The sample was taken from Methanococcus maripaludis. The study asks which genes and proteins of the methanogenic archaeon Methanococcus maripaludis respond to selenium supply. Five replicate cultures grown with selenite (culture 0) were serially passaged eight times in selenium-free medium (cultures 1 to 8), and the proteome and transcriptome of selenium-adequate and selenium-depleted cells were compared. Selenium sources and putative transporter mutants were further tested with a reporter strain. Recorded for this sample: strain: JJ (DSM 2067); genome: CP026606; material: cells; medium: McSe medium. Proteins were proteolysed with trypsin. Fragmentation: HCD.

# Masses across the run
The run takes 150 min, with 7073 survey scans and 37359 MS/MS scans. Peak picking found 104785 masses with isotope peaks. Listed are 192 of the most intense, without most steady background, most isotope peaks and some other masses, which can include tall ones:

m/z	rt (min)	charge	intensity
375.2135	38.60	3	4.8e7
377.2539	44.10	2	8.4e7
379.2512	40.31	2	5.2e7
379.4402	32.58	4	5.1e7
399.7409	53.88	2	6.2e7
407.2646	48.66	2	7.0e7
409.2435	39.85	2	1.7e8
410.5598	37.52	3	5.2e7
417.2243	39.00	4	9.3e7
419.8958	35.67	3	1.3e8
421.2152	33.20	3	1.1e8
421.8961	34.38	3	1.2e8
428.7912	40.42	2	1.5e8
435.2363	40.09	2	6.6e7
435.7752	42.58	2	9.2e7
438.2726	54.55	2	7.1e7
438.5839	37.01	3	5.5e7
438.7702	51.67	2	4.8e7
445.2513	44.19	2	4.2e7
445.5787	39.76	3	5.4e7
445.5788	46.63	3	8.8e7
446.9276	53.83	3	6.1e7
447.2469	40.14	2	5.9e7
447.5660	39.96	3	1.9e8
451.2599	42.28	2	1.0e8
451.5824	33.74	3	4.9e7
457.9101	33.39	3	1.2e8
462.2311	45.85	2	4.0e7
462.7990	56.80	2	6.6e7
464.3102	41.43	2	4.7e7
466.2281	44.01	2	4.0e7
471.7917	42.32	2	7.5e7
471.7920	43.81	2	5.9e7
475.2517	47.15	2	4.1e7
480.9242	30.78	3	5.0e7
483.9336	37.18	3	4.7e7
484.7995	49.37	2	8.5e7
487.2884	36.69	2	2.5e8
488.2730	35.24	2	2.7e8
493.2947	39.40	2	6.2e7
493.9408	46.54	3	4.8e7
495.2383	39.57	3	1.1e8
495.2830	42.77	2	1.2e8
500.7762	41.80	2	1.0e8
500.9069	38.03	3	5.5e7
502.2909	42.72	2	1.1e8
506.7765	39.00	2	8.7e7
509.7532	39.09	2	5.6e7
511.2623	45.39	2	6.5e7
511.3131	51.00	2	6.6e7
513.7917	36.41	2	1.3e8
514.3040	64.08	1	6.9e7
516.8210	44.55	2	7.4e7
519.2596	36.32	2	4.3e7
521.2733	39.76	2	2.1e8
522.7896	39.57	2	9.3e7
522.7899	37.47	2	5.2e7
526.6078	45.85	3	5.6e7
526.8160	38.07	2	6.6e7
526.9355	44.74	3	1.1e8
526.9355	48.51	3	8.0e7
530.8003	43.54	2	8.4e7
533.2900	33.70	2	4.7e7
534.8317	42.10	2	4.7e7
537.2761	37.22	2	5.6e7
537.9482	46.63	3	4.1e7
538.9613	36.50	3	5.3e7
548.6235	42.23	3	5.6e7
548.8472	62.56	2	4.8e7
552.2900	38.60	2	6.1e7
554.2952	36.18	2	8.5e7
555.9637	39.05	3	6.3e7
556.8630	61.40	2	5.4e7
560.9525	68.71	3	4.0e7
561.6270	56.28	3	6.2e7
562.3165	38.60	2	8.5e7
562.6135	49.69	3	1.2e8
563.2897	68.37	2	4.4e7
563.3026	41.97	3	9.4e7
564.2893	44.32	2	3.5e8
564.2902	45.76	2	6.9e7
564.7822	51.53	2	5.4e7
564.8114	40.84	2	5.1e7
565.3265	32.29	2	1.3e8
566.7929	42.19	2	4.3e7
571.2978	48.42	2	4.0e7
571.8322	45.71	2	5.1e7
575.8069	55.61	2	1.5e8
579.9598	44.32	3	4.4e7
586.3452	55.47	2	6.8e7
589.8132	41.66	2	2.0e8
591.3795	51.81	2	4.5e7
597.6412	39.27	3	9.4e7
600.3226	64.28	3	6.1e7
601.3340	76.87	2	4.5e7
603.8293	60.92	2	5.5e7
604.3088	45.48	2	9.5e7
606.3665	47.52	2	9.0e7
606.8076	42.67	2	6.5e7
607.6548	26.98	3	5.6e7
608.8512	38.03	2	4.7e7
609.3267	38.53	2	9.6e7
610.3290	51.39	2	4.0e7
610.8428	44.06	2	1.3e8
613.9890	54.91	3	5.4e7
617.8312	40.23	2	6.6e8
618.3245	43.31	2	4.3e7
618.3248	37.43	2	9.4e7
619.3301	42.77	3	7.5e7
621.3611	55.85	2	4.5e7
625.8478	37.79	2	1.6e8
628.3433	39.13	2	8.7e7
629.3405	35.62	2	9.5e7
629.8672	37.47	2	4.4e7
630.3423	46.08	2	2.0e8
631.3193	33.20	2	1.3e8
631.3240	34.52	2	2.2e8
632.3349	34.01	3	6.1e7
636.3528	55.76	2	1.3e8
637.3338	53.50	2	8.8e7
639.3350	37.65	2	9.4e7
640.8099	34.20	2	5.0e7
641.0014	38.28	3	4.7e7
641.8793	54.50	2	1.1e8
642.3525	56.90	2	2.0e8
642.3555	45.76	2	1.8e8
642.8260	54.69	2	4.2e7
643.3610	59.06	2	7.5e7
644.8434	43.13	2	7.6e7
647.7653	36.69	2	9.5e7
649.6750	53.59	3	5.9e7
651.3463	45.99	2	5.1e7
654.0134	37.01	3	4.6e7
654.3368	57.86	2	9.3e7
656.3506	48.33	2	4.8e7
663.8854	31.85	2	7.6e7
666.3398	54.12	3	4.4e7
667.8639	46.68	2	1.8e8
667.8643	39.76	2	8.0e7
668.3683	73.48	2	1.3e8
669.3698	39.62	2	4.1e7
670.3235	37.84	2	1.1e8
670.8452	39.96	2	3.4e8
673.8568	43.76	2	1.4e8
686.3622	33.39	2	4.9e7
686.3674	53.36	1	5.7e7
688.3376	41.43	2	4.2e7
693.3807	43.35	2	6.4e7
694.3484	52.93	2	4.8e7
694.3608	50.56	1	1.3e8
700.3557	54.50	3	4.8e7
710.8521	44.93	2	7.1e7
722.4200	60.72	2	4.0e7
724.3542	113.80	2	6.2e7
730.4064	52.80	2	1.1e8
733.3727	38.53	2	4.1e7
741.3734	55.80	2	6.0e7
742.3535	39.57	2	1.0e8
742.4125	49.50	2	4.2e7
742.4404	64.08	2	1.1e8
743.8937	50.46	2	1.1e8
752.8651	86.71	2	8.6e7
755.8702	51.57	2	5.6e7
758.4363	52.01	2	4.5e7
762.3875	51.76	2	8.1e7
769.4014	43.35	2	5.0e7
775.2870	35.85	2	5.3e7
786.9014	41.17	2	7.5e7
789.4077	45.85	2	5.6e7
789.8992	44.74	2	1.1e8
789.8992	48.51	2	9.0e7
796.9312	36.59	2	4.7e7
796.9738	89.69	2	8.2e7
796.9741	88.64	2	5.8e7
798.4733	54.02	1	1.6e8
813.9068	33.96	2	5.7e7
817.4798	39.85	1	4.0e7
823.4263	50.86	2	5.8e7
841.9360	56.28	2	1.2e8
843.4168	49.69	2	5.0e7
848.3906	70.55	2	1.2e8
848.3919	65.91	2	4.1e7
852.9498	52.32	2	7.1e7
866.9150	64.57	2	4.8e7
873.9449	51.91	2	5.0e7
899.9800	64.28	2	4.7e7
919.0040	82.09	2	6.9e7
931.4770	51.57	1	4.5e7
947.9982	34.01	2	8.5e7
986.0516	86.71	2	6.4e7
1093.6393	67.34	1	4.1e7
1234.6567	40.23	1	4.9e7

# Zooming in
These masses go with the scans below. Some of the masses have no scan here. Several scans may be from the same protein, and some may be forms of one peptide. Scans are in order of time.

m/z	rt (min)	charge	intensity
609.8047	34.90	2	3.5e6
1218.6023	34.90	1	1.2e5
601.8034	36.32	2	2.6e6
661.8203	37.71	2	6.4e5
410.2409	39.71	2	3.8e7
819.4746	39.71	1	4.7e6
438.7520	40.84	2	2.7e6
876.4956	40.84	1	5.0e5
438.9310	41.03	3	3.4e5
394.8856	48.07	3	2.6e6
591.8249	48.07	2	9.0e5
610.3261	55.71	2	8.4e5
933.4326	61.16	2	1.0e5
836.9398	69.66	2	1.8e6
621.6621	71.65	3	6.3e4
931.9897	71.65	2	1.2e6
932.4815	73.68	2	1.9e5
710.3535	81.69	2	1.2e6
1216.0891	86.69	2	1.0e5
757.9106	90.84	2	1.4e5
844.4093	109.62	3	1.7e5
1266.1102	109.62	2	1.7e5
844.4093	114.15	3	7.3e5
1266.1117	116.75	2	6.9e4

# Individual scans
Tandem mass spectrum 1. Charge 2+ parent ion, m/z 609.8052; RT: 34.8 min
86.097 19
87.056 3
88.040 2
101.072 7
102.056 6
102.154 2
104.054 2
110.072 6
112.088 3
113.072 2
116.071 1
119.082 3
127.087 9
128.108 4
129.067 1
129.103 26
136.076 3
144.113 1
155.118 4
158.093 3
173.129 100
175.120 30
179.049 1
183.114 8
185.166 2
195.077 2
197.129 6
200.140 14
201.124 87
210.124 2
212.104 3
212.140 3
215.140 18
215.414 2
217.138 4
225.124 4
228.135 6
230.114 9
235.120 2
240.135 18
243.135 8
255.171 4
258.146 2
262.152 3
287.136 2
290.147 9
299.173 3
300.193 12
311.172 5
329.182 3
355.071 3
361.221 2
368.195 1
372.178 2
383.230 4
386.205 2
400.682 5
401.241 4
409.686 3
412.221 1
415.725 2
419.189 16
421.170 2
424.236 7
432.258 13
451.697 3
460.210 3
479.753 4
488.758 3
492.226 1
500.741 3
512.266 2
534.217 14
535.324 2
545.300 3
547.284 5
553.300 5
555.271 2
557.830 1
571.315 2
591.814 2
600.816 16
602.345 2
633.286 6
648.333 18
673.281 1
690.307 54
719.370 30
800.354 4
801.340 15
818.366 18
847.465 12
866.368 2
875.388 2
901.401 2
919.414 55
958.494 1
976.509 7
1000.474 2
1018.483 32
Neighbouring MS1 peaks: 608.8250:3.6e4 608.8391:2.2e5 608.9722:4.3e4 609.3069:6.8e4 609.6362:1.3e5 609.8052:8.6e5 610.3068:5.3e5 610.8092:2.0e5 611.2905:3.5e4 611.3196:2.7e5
Peak annotations: 175.120 is y1, 290.147 is y2, 419.189 is y3, 534.217 is y4, 633.286 is y5, 690.307 is y6, 818.366 is y7, 409.686 is y7^2+, 919.414 is y8, 460.210 is y8^2+, 1018.483 is y9, 201.124 is b2, 300.193 is b3, 401.241 is b4, 158.093 is y1-NH3, 673.281 is y6-NH3, 800.354 is y7-H2O, 801.340 is y7-NH3, 400.682 is y7-H2O^2+, 901.401 is y8-H2O, 451.697 is y8-NH3^2+, 1000.474 is y9-H2O, 500.741 is y9-H2O^2+, 183.114 is b2-H2O, 383.230 is b4-H2O, 173.129 is a2, 212.104 is internal TQ-H2O, 230.114 is internal TQ, 287.136 is internal TQG, 311.172 is internal VTQ-H2O, 329.182 is internal VTQ, 386.205 is internal VTQG, 86.097 is immonium L/I, 88.040 is immonium D, 101.072 is immonium Q, 102.056 is immonium E, 112.088 is immonium R-NH3
Proposed peptide: SIVTQGVDEDR 99%

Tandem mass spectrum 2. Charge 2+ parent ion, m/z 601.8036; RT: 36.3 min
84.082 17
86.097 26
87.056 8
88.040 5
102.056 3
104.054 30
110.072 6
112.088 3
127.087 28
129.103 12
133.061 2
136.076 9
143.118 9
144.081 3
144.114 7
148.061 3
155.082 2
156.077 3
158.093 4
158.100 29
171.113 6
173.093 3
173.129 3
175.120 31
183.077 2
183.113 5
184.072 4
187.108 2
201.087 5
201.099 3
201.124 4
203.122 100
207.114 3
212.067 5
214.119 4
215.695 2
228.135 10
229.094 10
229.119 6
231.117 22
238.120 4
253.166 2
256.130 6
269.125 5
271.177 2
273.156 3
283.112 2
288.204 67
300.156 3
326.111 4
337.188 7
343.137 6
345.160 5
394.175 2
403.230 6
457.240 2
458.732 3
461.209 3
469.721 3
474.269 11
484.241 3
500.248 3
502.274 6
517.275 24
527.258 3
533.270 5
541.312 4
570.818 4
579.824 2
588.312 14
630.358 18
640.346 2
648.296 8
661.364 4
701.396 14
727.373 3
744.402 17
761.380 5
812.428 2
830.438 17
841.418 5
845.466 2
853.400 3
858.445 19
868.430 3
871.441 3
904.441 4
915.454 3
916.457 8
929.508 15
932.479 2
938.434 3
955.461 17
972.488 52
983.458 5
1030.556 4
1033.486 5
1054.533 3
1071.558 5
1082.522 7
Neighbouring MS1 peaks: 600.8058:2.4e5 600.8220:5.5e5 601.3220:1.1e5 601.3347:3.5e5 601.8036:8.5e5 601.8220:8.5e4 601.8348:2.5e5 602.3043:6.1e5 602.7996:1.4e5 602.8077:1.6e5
Peak annotations: 175.120 is y1, 288.204 is y2, 403.230 is y3, 517.275 is y4, 630.358 is y5, 744.402 is y6, 858.445 is y7, 972.488 is y8, 1071.558 is y9, 231.117 is b2, 345.160 is b3, 158.093 is y1-NH3, 271.177 is y2-NH3, 500.248 is y4-NH3, 727.373 is y6-NH3, 841.418 is y7-NH3, 955.461 is y8-NH3, 1054.533 is y9-NH3, 203.122 is a2, 201.099 is internal NN-CO, 201.124 is internal DI-CO, 214.119 is internal VN, 228.135 is internal NI, 229.094 is internal NN, 229.119 is internal DI, 343.137 is internal NNN, 86.097 is immonium L/I, 87.056 is immonium N, 88.040 is immonium D, 104.054 is immonium M, 112.088 is immonium R-NH3
Proposed peptide: MVNNNINDIR 99%

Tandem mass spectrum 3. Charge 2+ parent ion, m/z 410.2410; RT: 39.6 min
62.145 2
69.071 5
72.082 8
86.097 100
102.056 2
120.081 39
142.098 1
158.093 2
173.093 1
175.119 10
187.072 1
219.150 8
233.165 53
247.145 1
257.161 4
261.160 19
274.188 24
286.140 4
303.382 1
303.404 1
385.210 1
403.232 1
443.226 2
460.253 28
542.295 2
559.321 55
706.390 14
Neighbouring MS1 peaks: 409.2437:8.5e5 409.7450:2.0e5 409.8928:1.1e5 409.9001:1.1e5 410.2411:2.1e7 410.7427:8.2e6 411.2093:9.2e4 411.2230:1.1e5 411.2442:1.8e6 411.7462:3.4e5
Peak annotations: 175.119 is y1, 274.188 is y2, 403.232 is y3, 460.253 is y4, 559.321 is y5, 706.390 is y6, 261.160 is b2, 158.093 is y1-NH3, 257.161 is y2-NH3, 443.226 is y4-NH3, 542.295 is y5-NH3, 233.165 is a2, 187.072 is internal GE, 219.150 is internal FV-CO, 247.145 is internal FV, 286.140 is internal VGE, 385.210 is internal VGEV, 72.082 is immonium V, 86.097 is immonium L/I, 102.056 is immonium E, 120.081 is immonium F
Proposed peptide: IFVGEVR 99%

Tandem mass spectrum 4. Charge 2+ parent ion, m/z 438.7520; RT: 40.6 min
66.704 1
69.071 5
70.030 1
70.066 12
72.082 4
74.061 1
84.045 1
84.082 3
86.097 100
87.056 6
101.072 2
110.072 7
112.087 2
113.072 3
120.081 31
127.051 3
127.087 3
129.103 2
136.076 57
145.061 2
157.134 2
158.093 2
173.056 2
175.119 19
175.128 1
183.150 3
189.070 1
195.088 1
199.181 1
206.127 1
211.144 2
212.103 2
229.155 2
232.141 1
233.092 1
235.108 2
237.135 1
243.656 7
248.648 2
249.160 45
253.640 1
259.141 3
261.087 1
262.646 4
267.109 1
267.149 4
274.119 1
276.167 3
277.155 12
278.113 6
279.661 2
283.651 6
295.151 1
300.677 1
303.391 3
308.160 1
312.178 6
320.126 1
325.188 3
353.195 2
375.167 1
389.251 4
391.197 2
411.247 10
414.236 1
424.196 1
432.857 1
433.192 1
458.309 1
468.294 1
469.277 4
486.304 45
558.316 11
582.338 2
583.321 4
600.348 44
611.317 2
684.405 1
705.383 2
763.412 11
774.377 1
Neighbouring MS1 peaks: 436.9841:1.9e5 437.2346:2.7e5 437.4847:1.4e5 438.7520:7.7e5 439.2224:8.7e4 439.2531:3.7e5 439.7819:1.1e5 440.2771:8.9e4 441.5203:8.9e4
Peak annotations: 175.119 is y1, 276.167 is y2, 389.251 is y3, 486.304 is y4, 243.656 is y4^2+, 600.348 is y5, 300.677 is y5^2+, 763.412 is y6, 277.155 is b2, 391.197 is b3, 158.093 is y1-NH3, 468.294 is y4-H2O, 469.277 is y4-NH3, 582.338 is y5-H2O, 259.141 is b2-H2O, 583.321 is b5-H2O, 249.160 is a2, 183.150 is internal PI-CO, 211.144 is internal PI, 212.103 is internal NP, 278.113 is internal YN, 325.188 is internal NPI, 375.167 is internal YNP, 70.066 is immonium P, 74.061 is immonium T, 86.097 is immonium L/I, 87.056 is immonium N, 112.087 is immonium R-NH3, 136.076 is immonium Y
Proposed peptide: IYNPITR 99%

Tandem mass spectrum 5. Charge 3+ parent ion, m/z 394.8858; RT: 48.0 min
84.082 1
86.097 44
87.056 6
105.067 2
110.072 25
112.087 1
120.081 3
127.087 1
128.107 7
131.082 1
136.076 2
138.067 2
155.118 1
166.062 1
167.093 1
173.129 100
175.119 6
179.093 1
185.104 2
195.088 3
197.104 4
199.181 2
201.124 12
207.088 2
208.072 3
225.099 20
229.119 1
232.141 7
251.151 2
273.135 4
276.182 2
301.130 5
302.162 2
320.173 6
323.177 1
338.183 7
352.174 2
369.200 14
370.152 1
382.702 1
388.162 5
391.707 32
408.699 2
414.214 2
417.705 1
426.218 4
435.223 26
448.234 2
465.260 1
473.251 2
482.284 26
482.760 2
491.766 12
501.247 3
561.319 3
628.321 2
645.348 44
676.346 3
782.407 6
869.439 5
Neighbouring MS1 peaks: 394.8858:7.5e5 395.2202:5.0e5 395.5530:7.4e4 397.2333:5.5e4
Peak annotations: 175.119 is y1, 232.141 is y2, 369.200 is y3, 185.104 is y3^2+, 482.284 is y4, 645.348 is y5, 323.177 is y5^2+, 782.407 is y6, 391.707 is y6^2+, 869.439 is y7, 435.223 is y7^2+, 491.766 is y8^2+, 201.124 is b2, 352.174 is y3-NH3, 465.260 is y4-NH3, 628.321 is y5-NH3, 426.218 is y7-H2O^2+, 482.760 is y8-H2O^2+, 173.129 is a2, 167.093 is internal HG-CO, 195.088 is internal HG, 197.104 is internal SH-CO, 207.088 is internal SH-H2O, 225.099 is internal SH, 251.151 is internal LH, 273.135 is internal HY-CO, 301.130 is internal HY, 320.173 is internal ISH-H2O, 338.183 is internal ISH, 370.152 is internal SHY-H2O, 388.162 is internal SHY, 414.214 is internal HYL, 501.247 is internal ISHY, 86.097 is immonium L/I, 110.072 is immonium H, 112.087 is immonium R-NH3, 136.076 is immonium Y
Proposed peptide: SIISHYLHGR 99%

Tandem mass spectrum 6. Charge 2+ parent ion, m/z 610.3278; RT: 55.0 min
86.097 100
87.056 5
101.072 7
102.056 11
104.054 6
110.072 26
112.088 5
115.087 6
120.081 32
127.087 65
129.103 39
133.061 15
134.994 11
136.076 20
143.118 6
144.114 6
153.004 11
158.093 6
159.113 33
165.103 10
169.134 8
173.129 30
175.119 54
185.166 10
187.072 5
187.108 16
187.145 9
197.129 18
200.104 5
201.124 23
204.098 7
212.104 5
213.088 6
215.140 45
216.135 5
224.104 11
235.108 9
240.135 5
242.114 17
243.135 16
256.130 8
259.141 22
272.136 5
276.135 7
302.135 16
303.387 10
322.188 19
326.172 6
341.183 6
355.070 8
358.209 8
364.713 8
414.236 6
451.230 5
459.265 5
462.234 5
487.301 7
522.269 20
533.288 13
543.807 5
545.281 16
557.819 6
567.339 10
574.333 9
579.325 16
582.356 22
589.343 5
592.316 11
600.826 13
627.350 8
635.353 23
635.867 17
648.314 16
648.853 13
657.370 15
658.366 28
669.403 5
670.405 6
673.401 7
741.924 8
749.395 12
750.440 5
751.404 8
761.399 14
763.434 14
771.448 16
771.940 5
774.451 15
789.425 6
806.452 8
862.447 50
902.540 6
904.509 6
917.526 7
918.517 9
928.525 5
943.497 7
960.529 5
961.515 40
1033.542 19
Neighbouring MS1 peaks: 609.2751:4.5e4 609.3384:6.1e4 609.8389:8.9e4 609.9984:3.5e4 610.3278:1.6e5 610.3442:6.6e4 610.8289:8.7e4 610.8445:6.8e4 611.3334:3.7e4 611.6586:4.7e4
Peak annotations: 175.119 is y1, 545.281 is y4, 658.366 is y5, 771.448 is y6, 918.517 is y7, 1033.542 is y8, 187.108 is b2, 302.135 is b3, 158.093 is y1-NH3, 159.113 is a2, 86.097 is immonium L/I, 87.056 is immonium N, 101.072 is immonium Q, 112.088 is immonium R-NH3, 120.081 is immonium F
Proposed peptide: SVDFIINQQR 99%

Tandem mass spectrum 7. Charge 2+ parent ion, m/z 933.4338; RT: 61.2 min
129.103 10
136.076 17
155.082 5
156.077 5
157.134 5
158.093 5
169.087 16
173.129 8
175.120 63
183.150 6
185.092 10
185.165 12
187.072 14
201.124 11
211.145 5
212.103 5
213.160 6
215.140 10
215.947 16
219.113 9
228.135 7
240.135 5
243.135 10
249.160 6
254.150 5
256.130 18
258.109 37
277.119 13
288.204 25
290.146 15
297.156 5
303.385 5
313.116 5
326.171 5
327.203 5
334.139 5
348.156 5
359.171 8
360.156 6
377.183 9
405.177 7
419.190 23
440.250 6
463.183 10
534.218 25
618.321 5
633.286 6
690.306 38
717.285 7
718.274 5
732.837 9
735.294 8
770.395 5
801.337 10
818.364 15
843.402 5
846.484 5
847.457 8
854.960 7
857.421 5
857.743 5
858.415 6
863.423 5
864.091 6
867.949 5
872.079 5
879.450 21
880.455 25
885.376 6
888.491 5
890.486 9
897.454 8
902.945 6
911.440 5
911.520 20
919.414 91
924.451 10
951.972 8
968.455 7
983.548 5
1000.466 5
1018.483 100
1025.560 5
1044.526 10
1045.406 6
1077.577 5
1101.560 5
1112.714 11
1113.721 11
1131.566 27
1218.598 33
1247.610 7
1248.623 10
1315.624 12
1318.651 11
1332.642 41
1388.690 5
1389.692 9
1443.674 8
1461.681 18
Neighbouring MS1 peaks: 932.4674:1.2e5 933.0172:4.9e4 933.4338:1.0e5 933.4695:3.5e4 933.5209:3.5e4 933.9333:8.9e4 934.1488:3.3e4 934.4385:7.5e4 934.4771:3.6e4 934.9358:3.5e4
Compared with scan 1, the neutral mass is about 647.26 Da heavier. Recurring here: scan 1's y1, y2, y3, y5, y6, y7, y8 and y9.
Peak annotations: 175.120 is y1, 290.146 is y2, 419.190 is y3, 633.286 is y5, 690.306 is y6, 818.364 is y7, 919.414 is y8, 1018.483 is y9, 1131.566 is y10, 1218.598 is y11, 1461.681 is y13, 187.072 is b2, 258.109 is b3, 405.177 is b4, 534.218 is b5, 735.294 is b7, 1332.642 is b13, 158.093 is y1-NH3, 801.337 is y7-NH3, 1000.466 is y9-H2O, 1443.674 is y13-H2O, 717.285 is b7-H2O, 718.274 is b7-NH3, 1315.624 is b13-NH3, 377.183 is a4, 173.129 is internal SI-CO, 185.165 is internal IV-CO, 201.124 is internal SI, 213.160 is internal IV, 219.113 is internal AF, 277.119 is internal FE, 334.139 is internal DAF, 348.156 is internal AFE, 463.183 is internal DAFE
Proposed peptide: ADAFENSIVTQGVDEDR 99%

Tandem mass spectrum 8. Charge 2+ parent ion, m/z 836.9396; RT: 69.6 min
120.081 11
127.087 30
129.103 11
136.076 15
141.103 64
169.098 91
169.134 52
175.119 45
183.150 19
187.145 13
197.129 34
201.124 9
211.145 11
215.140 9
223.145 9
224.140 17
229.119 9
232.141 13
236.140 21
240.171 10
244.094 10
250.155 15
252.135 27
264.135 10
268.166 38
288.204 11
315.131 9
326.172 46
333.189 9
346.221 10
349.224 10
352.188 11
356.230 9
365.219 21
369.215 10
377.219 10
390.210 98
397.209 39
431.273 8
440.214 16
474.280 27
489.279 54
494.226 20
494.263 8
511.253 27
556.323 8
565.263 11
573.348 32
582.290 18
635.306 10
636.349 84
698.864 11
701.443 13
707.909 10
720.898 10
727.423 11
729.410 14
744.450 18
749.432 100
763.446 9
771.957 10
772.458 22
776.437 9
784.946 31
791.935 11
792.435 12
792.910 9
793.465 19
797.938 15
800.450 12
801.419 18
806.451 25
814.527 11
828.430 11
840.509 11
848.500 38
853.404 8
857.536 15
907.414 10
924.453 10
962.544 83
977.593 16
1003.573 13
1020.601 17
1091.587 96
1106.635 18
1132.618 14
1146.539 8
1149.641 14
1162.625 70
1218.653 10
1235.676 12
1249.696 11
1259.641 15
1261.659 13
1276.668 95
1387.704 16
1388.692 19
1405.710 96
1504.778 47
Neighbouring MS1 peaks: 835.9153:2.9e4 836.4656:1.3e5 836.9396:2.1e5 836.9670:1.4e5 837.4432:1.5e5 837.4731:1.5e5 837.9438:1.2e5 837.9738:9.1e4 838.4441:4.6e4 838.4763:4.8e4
Peak annotations: 175.119 is y1, 232.141 is y2, 333.189 is y3, 390.210 is y4, 489.279 is y5, 636.349 is y6, 749.432 is y7, 848.500 is y8, 962.544 is y9, 1091.587 is y10, 1162.625 is y11, 1276.668 is y12, 1405.710 is y13, 1504.778 is y14, 801.419 is y15^2+, 169.098 is b2, 268.166 is b3, 397.209 is b4, 511.253 is b5, 582.290 is b6, 1259.641 is y12-NH3, 1387.704 is y13-H2O, 1388.692 is y13-NH3, 792.910 is y15-NH3^2+, 250.155 is b3-H2O, 494.226 is b5-NH3, 565.263 is b6-NH3, 907.414 is b9-NH3, 141.103 is a2, 240.171 is a3, 369.215 is a4, 828.430 is p-NH3^2+, 169.134 is internal PV-CO, 197.129 is internal PV, 201.124 is internal VE-CO, 229.119 is internal VE, 244.094 is internal EN, 315.131 is internal ENA, 326.172 is internal PVE, 440.214 is internal PVEN, 120.081 is immonium F
Proposed peptide: APVENAENVLFVGTGR 99%

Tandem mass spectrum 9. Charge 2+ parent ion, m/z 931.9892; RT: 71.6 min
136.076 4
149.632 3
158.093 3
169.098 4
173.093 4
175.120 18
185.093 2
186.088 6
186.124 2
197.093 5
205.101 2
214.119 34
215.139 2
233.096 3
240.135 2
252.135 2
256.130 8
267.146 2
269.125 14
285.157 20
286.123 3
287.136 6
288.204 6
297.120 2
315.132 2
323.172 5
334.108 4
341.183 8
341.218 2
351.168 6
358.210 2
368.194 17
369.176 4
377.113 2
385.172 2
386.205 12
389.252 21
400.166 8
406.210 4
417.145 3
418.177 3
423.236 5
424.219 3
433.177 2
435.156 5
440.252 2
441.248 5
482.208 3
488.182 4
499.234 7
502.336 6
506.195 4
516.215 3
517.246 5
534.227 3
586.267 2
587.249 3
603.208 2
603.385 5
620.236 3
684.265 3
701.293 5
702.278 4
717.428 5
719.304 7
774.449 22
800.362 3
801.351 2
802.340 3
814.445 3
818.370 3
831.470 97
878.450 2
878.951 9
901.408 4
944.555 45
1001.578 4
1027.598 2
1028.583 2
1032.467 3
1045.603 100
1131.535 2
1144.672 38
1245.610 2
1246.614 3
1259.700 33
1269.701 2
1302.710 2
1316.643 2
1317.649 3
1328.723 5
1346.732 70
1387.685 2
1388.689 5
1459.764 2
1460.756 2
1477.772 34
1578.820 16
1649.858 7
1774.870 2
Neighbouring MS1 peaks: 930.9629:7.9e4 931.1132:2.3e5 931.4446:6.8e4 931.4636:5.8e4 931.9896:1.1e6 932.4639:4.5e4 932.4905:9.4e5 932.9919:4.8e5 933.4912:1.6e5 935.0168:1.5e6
Peak annotations: 175.120 is y1, 288.204 is y2, 389.252 is y3, 502.336 is y4, 603.385 is y5, 717.428 is y6, 774.449 is y7, 831.470 is y8, 944.555 is y9, 1045.603 is y10, 1144.672 is y11, 1259.700 is y12, 1346.732 is y13, 1477.772 is y14, 1578.820 is y15, 1649.858 is y16, 214.119 is b2, 285.157 is b3, 386.205 is b4, 517.246 is b5, 719.304 is b7, 818.370 is b8, 158.093 is y1-NH3, 814.445 is y8-NH3, 1027.598 is y10-H2O, 1028.583 is y10-NH3, 1328.723 is y13-H2O, 1459.764 is y14-H2O, 1460.756 is y14-NH3, 197.093 is b2-NH3, 267.146 is b3-H2O, 368.194 is b4-H2O, 369.176 is b4-NH3, 499.234 is b5-H2O, 586.267 is b6-H2O, 587.249 is b6-NH3, 701.293 is b7-H2O, 702.278 is b7-NH3, 800.362 is b8-H2O, 801.351 is b8-NH3, 901.408 is b9-H2O, 186.124 is a2, 358.210 is a4, 173.093 is internal AT, 186.088 is internal NA, 205.101 is internal TM-CO, 215.139 is internal TL, 233.096 is internal TM, 269.125 is internal NAT-H2O, 287.136 is internal NAT, 334.108 is internal MSD, 418.177 is internal NATM, 433.177 is internal MSDV, 435.156 is internal TMSD
Proposed peptide: VNATMSDVTLGGNTITIR 99%

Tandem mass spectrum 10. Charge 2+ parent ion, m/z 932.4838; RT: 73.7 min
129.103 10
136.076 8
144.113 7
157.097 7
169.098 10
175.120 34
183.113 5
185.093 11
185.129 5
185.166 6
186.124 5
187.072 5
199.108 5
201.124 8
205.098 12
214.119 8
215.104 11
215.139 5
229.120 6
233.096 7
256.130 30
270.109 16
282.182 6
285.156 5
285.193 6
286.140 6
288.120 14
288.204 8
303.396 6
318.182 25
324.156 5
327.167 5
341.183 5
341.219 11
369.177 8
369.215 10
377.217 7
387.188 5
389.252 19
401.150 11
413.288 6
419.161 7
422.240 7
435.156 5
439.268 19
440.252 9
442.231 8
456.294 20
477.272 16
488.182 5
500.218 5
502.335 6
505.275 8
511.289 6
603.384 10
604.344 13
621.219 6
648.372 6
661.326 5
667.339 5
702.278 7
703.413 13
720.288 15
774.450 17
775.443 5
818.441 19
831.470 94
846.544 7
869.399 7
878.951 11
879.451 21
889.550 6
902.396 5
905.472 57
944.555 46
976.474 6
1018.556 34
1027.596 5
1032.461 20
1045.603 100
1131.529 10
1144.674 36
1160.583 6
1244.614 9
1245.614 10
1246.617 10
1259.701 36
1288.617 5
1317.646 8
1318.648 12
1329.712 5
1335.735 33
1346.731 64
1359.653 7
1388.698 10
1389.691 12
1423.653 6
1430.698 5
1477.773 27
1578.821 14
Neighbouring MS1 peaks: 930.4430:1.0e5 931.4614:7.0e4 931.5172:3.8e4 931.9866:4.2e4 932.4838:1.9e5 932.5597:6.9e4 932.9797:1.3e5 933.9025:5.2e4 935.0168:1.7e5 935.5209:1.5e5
Against scan 9, the neutral mass is about 0.99 Da heavier. Recurring here: that scan's y8, y9, y10, y11, y12, y13, y14 and y15. Moved by the same mass: that scan's b2 to 215.104, b3 to 286.140, b4 to 387.188, b7 to 720.288.
Peak annotations: 175.120 is y1, 288.204 is y2, 389.252 is y3, 502.335 is y4, 603.384 is y5, 774.450 is y7, 831.470 is y8, 944.555 is y9, 1045.603 is y10, 1144.674 is y11, 1259.701 is y12, 1346.731 is y13, 1477.773 is y14, 1578.821 is y15, 215.104 is b2, 286.140 is b3, 387.188 is b4, 720.288 is b7, 1027.596 is y10-H2O, 1329.712 is y13-NH3, 369.177 is b4-H2O, 500.218 is b5-H2O, 702.278 is b7-H2O, 902.396 is b9-H2O, 183.113 is internal VT-H2O, 187.072 is internal N(deam)A, 201.124 is internal VT, 215.139 is internal TL, 233.096 is internal TM, 270.109 is internal N(deam)AT-H2O, 288.120 is internal N(deam)AT, 419.161 is internal N(deam)ATM, 435.156 is internal TMSD
Proposed peptide: VN(deam)ATMSDVTLGGNTITIR 95%

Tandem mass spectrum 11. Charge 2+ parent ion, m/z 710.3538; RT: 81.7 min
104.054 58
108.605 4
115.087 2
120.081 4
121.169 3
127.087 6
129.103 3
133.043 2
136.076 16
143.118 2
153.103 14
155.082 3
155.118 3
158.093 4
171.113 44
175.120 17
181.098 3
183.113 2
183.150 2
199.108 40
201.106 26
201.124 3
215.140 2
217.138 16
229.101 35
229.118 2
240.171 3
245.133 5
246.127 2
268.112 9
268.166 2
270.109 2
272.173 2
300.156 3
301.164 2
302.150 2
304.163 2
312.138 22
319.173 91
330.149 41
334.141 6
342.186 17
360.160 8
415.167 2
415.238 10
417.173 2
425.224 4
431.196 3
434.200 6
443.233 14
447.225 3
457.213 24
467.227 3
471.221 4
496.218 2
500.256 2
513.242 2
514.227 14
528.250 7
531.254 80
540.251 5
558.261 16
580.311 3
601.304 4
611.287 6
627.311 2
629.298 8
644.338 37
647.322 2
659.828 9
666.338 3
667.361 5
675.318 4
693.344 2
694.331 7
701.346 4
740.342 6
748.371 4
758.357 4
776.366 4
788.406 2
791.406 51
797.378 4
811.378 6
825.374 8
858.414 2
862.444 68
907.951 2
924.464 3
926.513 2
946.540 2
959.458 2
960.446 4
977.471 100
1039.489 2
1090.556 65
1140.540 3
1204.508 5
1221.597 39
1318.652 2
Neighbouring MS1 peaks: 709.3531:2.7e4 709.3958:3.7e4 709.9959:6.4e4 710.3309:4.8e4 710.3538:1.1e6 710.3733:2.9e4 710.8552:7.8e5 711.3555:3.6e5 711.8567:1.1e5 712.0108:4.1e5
Peak annotations: 175.120 is y1, 319.173 is y3, 434.200 is y4, 531.254 is y5, 644.338 is y6, 791.406 is y7, 862.444 is y8, 977.471 is y9, 1090.556 is y10, 1221.597 is y11, 1318.652 is y12, 659.828 is y12^2+, 199.108 is b2, 330.149 is b3, 443.233 is b4, 558.261 is b5, 629.298 is b6, 776.366 is b7, 158.093 is y1-NH3, 301.164 is y3-H2O, 417.173 is y4-NH3, 513.242 is y5-H2O, 514.227 is y5-NH3, 627.311 is y6-NH3, 959.458 is y9-H2O, 960.446 is y9-NH3, 181.098 is b2-H2O, 312.138 is b3-H2O, 425.224 is b4-H2O, 540.251 is b5-H2O, 611.287 is b6-H2O, 758.357 is b7-H2O, 1140.540 is b11-H2O, 171.113 is a2, 415.238 is a4, 601.304 is a6, 748.371 is a7, 701.346 is p-H2O^2+, 201.106 is internal PM-CO, 201.124 is internal LD-CO, 217.138 is internal ML-CO, 229.101 is internal PM, 229.118 is internal LD, 245.133 is internal ML, 270.109 is internal PDG, 300.156 is internal LDA, 334.141 is internal DAF, 342.186 is internal PML, 360.160 is internal MLD, 431.196 is internal MLDA, 447.225 is internal LDAF, 457.213 is internal PMLD, 528.250 is internal PMLDA, 675.318 is internal PMLDAF, 104.054 is immonium M, 120.081 is immonium F
Proposed peptide: TPMLDAFLPDGSR 99%

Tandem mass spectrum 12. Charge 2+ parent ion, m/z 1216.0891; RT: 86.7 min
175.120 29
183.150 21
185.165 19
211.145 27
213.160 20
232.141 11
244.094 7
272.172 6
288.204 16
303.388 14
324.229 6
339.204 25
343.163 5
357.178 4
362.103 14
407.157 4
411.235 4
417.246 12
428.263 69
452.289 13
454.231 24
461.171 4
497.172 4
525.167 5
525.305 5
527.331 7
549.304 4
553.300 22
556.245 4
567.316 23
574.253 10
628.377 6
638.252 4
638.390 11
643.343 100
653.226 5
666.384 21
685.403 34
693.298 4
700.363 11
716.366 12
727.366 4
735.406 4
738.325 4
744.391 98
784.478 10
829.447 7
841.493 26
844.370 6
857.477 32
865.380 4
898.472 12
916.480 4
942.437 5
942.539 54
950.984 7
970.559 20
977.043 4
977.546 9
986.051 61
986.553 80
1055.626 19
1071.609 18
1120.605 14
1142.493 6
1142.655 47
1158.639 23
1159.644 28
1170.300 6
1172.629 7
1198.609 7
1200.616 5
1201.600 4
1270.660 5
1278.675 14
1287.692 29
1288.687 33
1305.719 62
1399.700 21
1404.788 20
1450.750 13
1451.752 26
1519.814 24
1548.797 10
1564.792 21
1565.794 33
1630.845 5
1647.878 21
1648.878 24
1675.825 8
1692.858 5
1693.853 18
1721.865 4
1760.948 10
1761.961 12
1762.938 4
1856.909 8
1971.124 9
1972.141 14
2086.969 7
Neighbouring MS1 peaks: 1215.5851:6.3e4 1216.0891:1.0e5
Peak annotations: 175.120 is y1, 288.204 is y2, 417.246 is y3, 643.343 is y5, 744.391 is y6, 857.477 is y7, 970.559 is y8, 1071.609 is y9, 1158.639 is y10, 1287.692 is y11, 1450.750 is y12, 1564.792 is y13, 1692.858 is y14, 213.160 is b2, 574.253 is b5, 865.380 is b7, 1142.493 is b9, 727.366 is y6-NH3, 1270.660 is y11-NH3, 1675.825 is y14-NH3, 556.245 is b5-H2O, 185.165 is a2, 362.103 is internal MDD, 407.157 is internal DYQ, 461.171 is internal VMDD, 525.167 is internal MDDY, 1159.644 is y10 iso1, 1288.687 is y11 iso1, 1451.752 is y12 iso1, 1565.794 is y13 iso1, 1693.853 is y14 iso1
Proposed peptide: IVMDDYQNYESTLITPEELR via the M+2 peak 50% or IVMDDYQNYESTLLTPEELR via the M+2 peak 50%

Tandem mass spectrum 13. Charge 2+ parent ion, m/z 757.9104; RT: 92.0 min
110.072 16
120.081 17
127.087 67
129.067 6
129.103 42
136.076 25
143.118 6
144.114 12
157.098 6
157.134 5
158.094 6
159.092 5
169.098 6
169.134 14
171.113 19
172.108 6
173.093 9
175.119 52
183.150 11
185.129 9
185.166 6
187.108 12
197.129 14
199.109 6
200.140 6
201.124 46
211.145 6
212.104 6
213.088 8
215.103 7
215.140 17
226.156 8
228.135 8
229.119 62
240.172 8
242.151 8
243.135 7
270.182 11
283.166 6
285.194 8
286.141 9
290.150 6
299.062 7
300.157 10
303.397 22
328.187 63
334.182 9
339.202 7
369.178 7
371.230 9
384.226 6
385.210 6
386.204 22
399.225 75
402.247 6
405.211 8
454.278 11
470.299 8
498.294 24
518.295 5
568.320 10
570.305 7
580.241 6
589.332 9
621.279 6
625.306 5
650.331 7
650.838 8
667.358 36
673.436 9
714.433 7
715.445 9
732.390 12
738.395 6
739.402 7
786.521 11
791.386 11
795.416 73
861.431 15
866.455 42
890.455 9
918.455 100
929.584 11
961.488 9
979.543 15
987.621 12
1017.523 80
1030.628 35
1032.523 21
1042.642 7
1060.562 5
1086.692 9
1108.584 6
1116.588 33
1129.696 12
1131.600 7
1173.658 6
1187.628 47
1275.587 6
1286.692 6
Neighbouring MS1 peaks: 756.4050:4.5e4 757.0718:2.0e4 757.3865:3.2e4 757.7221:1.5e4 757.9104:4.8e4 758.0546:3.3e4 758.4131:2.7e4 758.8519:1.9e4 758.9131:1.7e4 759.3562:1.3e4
Peak annotations: 175.119 is y1, 405.211 is y3, 518.295 is y4, 589.332 is y5, 732.390 is y6, 861.431 is y7, 918.455 is y8, 1017.523 is y9, 1116.588 is y10, 1187.628 is y11, 1286.692 is y12, 229.119 is b2, 328.187 is b3, 399.225 is b4, 498.294 is b5, 158.094 is y1-NH3, 201.124 is a2, 371.230 is a4, 470.299 is a5, 270.182 is internal VAV, 286.141 is internal VGE, 385.210 is internal VVGE
Proposed peptide: DLVAVVGEE(me)ALTER 85%

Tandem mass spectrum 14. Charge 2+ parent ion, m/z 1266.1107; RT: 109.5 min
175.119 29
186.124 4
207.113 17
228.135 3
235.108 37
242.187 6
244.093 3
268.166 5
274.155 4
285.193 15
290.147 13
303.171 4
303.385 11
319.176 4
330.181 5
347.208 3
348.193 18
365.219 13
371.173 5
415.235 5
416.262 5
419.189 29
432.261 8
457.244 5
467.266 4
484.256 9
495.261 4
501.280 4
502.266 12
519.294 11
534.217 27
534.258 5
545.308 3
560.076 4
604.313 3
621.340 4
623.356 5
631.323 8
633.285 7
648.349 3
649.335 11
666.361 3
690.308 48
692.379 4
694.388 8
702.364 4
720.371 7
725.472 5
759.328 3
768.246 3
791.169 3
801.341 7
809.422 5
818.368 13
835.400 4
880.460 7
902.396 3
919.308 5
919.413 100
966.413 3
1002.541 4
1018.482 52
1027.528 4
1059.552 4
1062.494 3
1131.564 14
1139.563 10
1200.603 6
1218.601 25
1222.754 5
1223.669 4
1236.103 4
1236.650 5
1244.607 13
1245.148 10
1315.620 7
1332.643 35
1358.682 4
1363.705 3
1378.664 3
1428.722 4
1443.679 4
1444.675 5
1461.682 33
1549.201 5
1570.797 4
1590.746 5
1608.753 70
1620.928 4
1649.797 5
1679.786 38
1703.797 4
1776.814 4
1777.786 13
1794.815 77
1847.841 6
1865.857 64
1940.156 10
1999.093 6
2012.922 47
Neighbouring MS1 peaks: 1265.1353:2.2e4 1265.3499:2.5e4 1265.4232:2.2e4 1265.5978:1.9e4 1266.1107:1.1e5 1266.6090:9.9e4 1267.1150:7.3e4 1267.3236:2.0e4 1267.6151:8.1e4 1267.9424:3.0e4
Against scan 7, the neutral mass is about 665.35 Da heavier. Shared peaks include scan 7's y5, y6, y7, y8, y9, y10, y11 and y13.
Peak annotations: 175.119 is y1, 290.147 is y2, 419.189 is y3, 534.217 is y4, 633.285 is y5, 690.308 is y6, 818.368 is y7, 919.413 is y8, 1018.482 is y9, 1131.564 is y10, 1218.601 is y11, 1332.643 is y12, 1461.682 is y13, 1608.753 is y14, 1679.786 is y15, 1794.815 is y16, 1865.857 is y17, 2012.922 is y18, 235.108 is b2, 348.193 is b3, 519.294 is b4, 666.361 is b5, 801.341 is y7-NH3, 1315.620 is y12-NH3, 1443.679 is y13-H2O, 1590.746 is y14-H2O, 1776.814 is y16-H2O, 1777.786 is y16-NH3, 1847.841 is y17-H2O, 330.181 is b3-H2O, 501.280 is b4-H2O, 502.266 is b4-NH3, 648.349 is b5-H2O, 649.335 is b5-NH3, 720.371 is b6-NH3, 835.400 is b7-NH3, 207.113 is a2, 244.093 is internal EN, 285.193 is internal LK(carb), 319.176 is internal K(carb)F, 432.261 is internal FLK(carb), 1444.675 is y13-H2O iso1
Proposed peptide: SFLK(carb)FADAFENSIVTQGVDEDR 90%

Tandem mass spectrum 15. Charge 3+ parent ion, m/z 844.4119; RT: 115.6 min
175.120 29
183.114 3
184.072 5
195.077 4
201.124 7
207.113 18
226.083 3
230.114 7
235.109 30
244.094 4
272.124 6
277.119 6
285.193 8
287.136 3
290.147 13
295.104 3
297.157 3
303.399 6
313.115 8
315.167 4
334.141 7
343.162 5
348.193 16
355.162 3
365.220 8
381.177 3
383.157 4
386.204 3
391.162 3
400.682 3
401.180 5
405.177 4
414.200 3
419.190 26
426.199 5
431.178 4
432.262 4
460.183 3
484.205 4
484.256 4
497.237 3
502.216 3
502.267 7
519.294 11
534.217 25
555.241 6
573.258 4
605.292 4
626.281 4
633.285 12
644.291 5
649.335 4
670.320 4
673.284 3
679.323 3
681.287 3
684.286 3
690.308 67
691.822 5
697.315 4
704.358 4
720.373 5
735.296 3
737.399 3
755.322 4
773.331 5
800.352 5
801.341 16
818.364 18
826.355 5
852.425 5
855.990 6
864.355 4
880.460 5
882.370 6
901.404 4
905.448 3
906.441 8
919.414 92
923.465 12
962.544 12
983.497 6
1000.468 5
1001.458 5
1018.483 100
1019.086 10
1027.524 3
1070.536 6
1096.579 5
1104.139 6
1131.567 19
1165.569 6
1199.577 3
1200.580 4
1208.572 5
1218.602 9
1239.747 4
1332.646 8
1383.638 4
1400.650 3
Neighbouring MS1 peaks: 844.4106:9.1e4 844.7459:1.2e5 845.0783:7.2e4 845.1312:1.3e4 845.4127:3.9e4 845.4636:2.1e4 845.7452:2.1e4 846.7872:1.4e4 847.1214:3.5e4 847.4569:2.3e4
Same neutral mass as scan 14, in a different charge state, but 6 min later. The peaks in common include scan 14's y5, y6, y7, y8, y9, y10, y11 and y12.
Peak annotations: 175.120 is y1, 290.147 is y2, 419.190 is y3, 534.217 is y4, 633.285 is y5, 690.308 is y6, 818.364 is y7, 919.414 is y8, 1018.483 is y9, 1131.567 is y10, 1218.602 is y11, 1332.646 is y12, 235.109 is b2, 348.193 is b3, 519.294 is b4, 737.399 is b6, 852.425 is b7, 923.465 is b8, 1070.536 is b9, 1199.577 is b10, 1400.650 is b12, 401.180 is y3-H2O, 673.284 is y6-NH3, 800.352 is y7-H2O, 801.341 is y7-NH3, 400.682 is y7-H2O^2+, 901.404 is y8-H2O, 1000.468 is y9-H2O, 1001.458 is y9-NH3, 1200.580 is y11-H2O, 502.267 is b4-NH3, 649.335 is b5-NH3, 720.373 is b6-NH3, 905.448 is b8-H2O, 906.441 is b8-NH3, 1383.638 is b12-NH3, 691.822 is b12-H2O^2+, 207.113 is a2, 183.114 is internal SI-H2O, 201.124 is internal SI, 226.083 is internal EN-H2O, 230.114 is internal TQ, 244.094 is internal EN, 272.124 is internal GVD, 277.119 is internal FE, 285.193 is internal LK(carb), 287.136 is internal TQG, 297.157 is internal NSI-H2O, 315.167 is internal NSI, 334.141 is internal FAD, 386.204 is internal VTQG, 391.162 is internal FEN, 405.177 is internal FADA, 432.262 is internal FLK(carb)
Proposed peptide: SFLK(carb)FADAFENSIVTQGVDEDR 90%

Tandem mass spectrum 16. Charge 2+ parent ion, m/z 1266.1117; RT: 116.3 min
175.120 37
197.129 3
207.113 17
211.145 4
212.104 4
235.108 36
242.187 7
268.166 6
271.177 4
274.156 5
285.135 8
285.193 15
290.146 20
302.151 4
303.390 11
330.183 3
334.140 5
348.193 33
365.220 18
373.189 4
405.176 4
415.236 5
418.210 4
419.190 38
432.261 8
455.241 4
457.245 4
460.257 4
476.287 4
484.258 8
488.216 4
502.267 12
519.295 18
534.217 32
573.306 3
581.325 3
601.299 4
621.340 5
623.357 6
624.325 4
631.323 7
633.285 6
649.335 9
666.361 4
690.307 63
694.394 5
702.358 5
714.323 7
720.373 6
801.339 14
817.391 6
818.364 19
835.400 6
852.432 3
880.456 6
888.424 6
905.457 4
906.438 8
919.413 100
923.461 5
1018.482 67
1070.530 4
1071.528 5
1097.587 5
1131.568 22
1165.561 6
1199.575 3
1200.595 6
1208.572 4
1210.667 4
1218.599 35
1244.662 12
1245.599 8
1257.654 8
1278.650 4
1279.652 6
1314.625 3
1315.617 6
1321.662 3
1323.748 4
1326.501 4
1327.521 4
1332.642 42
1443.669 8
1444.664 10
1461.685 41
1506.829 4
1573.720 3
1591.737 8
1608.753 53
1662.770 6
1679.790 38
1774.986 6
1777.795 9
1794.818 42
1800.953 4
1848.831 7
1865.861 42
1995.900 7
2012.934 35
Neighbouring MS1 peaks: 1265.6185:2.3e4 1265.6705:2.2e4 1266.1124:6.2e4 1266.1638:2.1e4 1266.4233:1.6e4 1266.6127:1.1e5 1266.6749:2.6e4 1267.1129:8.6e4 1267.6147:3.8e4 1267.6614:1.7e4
The same precursor as scan 14, but 7 min later. The peaks in common include scan 14's y11, y12, y13, y14, y15, y16, y17 and y18.
Peak annotations: 175.120 is y1, 290.146 is y2, 419.190 is y3, 534.217 is y4, 633.285 is y5, 690.307 is y6, 818.364 is y7, 919.413 is y8, 1018.482 is y9, 1131.568 is y10, 1218.599 is y11, 1332.642 is y12, 1461.685 is y13, 1608.753 is y14, 1679.790 is y15, 1794.818 is y16, 1865.861 is y17, 2012.934 is y18, 235.108 is b2, 348.193 is b3, 519.295 is b4, 666.361 is b5, 852.432 is b7, 923.461 is b8, 1070.530 is b9, 1199.575 is b10, 801.339 is y7-NH3, 1200.595 is y11-H2O, 1314.625 is y12-H2O, 1315.617 is y12-NH3, 1443.669 is y13-H2O, 1444.664 is y13-NH3, 1591.737 is y14-NH3, 1662.770 is y15-NH3, 1777.795 is y16-NH3, 1848.831 is y17-NH3, 1995.900 is y18-NH3, 330.183 is b3-H2O, 502.267 is b4-NH3, 649.335 is b5-NH3, 720.373 is b6-NH3, 835.400 is b7-NH3, 905.457 is b8-H2O, 906.438 is b8-NH3, 207.113 is a2, 285.193 is internal LK(carb), 334.140 is internal FAD, 405.176 is internal FADA, 432.261 is internal FLK(carb), 1071.528 is b9 iso1
Proposed peptide: SFLK(carb)FADAFENSIVTQGVDEDR 90%

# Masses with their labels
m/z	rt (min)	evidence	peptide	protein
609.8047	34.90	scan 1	SIVTQGVDEDR	atpB
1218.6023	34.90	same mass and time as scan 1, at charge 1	SIVTQGVDEDR	atpB
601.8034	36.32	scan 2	MVNNNINDIR	Conjugal transfer protein (A0A2L1CAT1)
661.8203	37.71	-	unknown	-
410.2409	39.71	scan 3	IFVGEVR	Conjugal transfer protein (A0A2L1CAT1)
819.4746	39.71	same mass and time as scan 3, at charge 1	IFVGEVR	Conjugal transfer protein (A0A2L1CAT1)
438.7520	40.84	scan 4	IYNPITR	2-(3-amino-3-carboxypropyl)histidine synthase (A0A8T4H1G2)
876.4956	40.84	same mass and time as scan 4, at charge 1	IYNPITR	2-(3-amino-3-carboxypropyl)histidine synthase (A0A8T4H1G2)
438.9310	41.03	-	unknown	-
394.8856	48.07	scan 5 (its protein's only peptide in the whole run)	SIISHYLHGR	4Fe-4S binding protein (A0A2L1CC73) (rests on one peptide)
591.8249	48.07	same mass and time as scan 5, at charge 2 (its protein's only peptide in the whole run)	SIISHYLHGR	4Fe-4S binding protein (A0A2L1CC73) (rests on one peptide)
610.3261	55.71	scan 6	SVDFIINQQR	Conjugal transfer protein (A0A2L1CAT1)
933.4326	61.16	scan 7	ADAFENSIVTQGVDEDR	atpB
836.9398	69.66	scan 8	APVENAENVLFVGTGR	2-(3-amino-3-carboxypropyl)histidine synthase (A0A8T4H1G2)
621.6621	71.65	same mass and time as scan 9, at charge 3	VNATMSDVTLGGNTITIR	Conjugal transfer protein (A0A2L1CAT1)
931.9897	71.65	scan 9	VNATMSDVTLGGNTITIR	Conjugal transfer protein (A0A2L1CAT1)
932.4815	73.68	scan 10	VN(deam)ATMSDVTLGGNTITIR	Conjugal transfer protein (A0A2L1CAT1)
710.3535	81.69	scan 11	TPMLDAFLPDGSR	Conjugal transfer protein (A0A2L1CAT1)
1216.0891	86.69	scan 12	IVMDDYQNYESTLITPEELR via the M+2 peak (I or L uncertain)	2-(3-amino-3-carboxypropyl)histidine synthase (A0A8T4H1G2)
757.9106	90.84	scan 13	DLVAVVGEE(me)ALTER	atpB
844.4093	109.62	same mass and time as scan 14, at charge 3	SFLK(carb)FADAFENSIVTQGVDEDR	atpB
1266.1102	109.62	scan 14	SFLK(carb)FADAFENSIVTQGVDEDR	atpB
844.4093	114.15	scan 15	SFLK(carb)FADAFENSIVTQGVDEDR	atpB
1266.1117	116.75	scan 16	SFLK(carb)FADAFENSIVTQGVDEDR	atpB

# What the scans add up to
- Scans 1, 7, 13, 14, 15 and 16: 4 peptides of A-type ATP synthase subunit B (atpB, Q6LYE6). These scans cover residues 389-402 and 405-426 of its 462 residues.
- Scans 2, 3, 6, 9, 10 and 11: 5 peptides of Conjugal transfer protein (HNP85_001475, A0A2L1CAT1). These scans cover residues 231-261, 379-385, 433-442 and 518-527 of its 549 residues.
- Scans 4, 8 and 12: 3 peptides of 2-(3-amino-3-carboxypropyl)histidine synthase (HNP85_001624, A0A8T4H1G2). These scans cover residues 143-158, 174-180 and 270-289 of its 309 residues.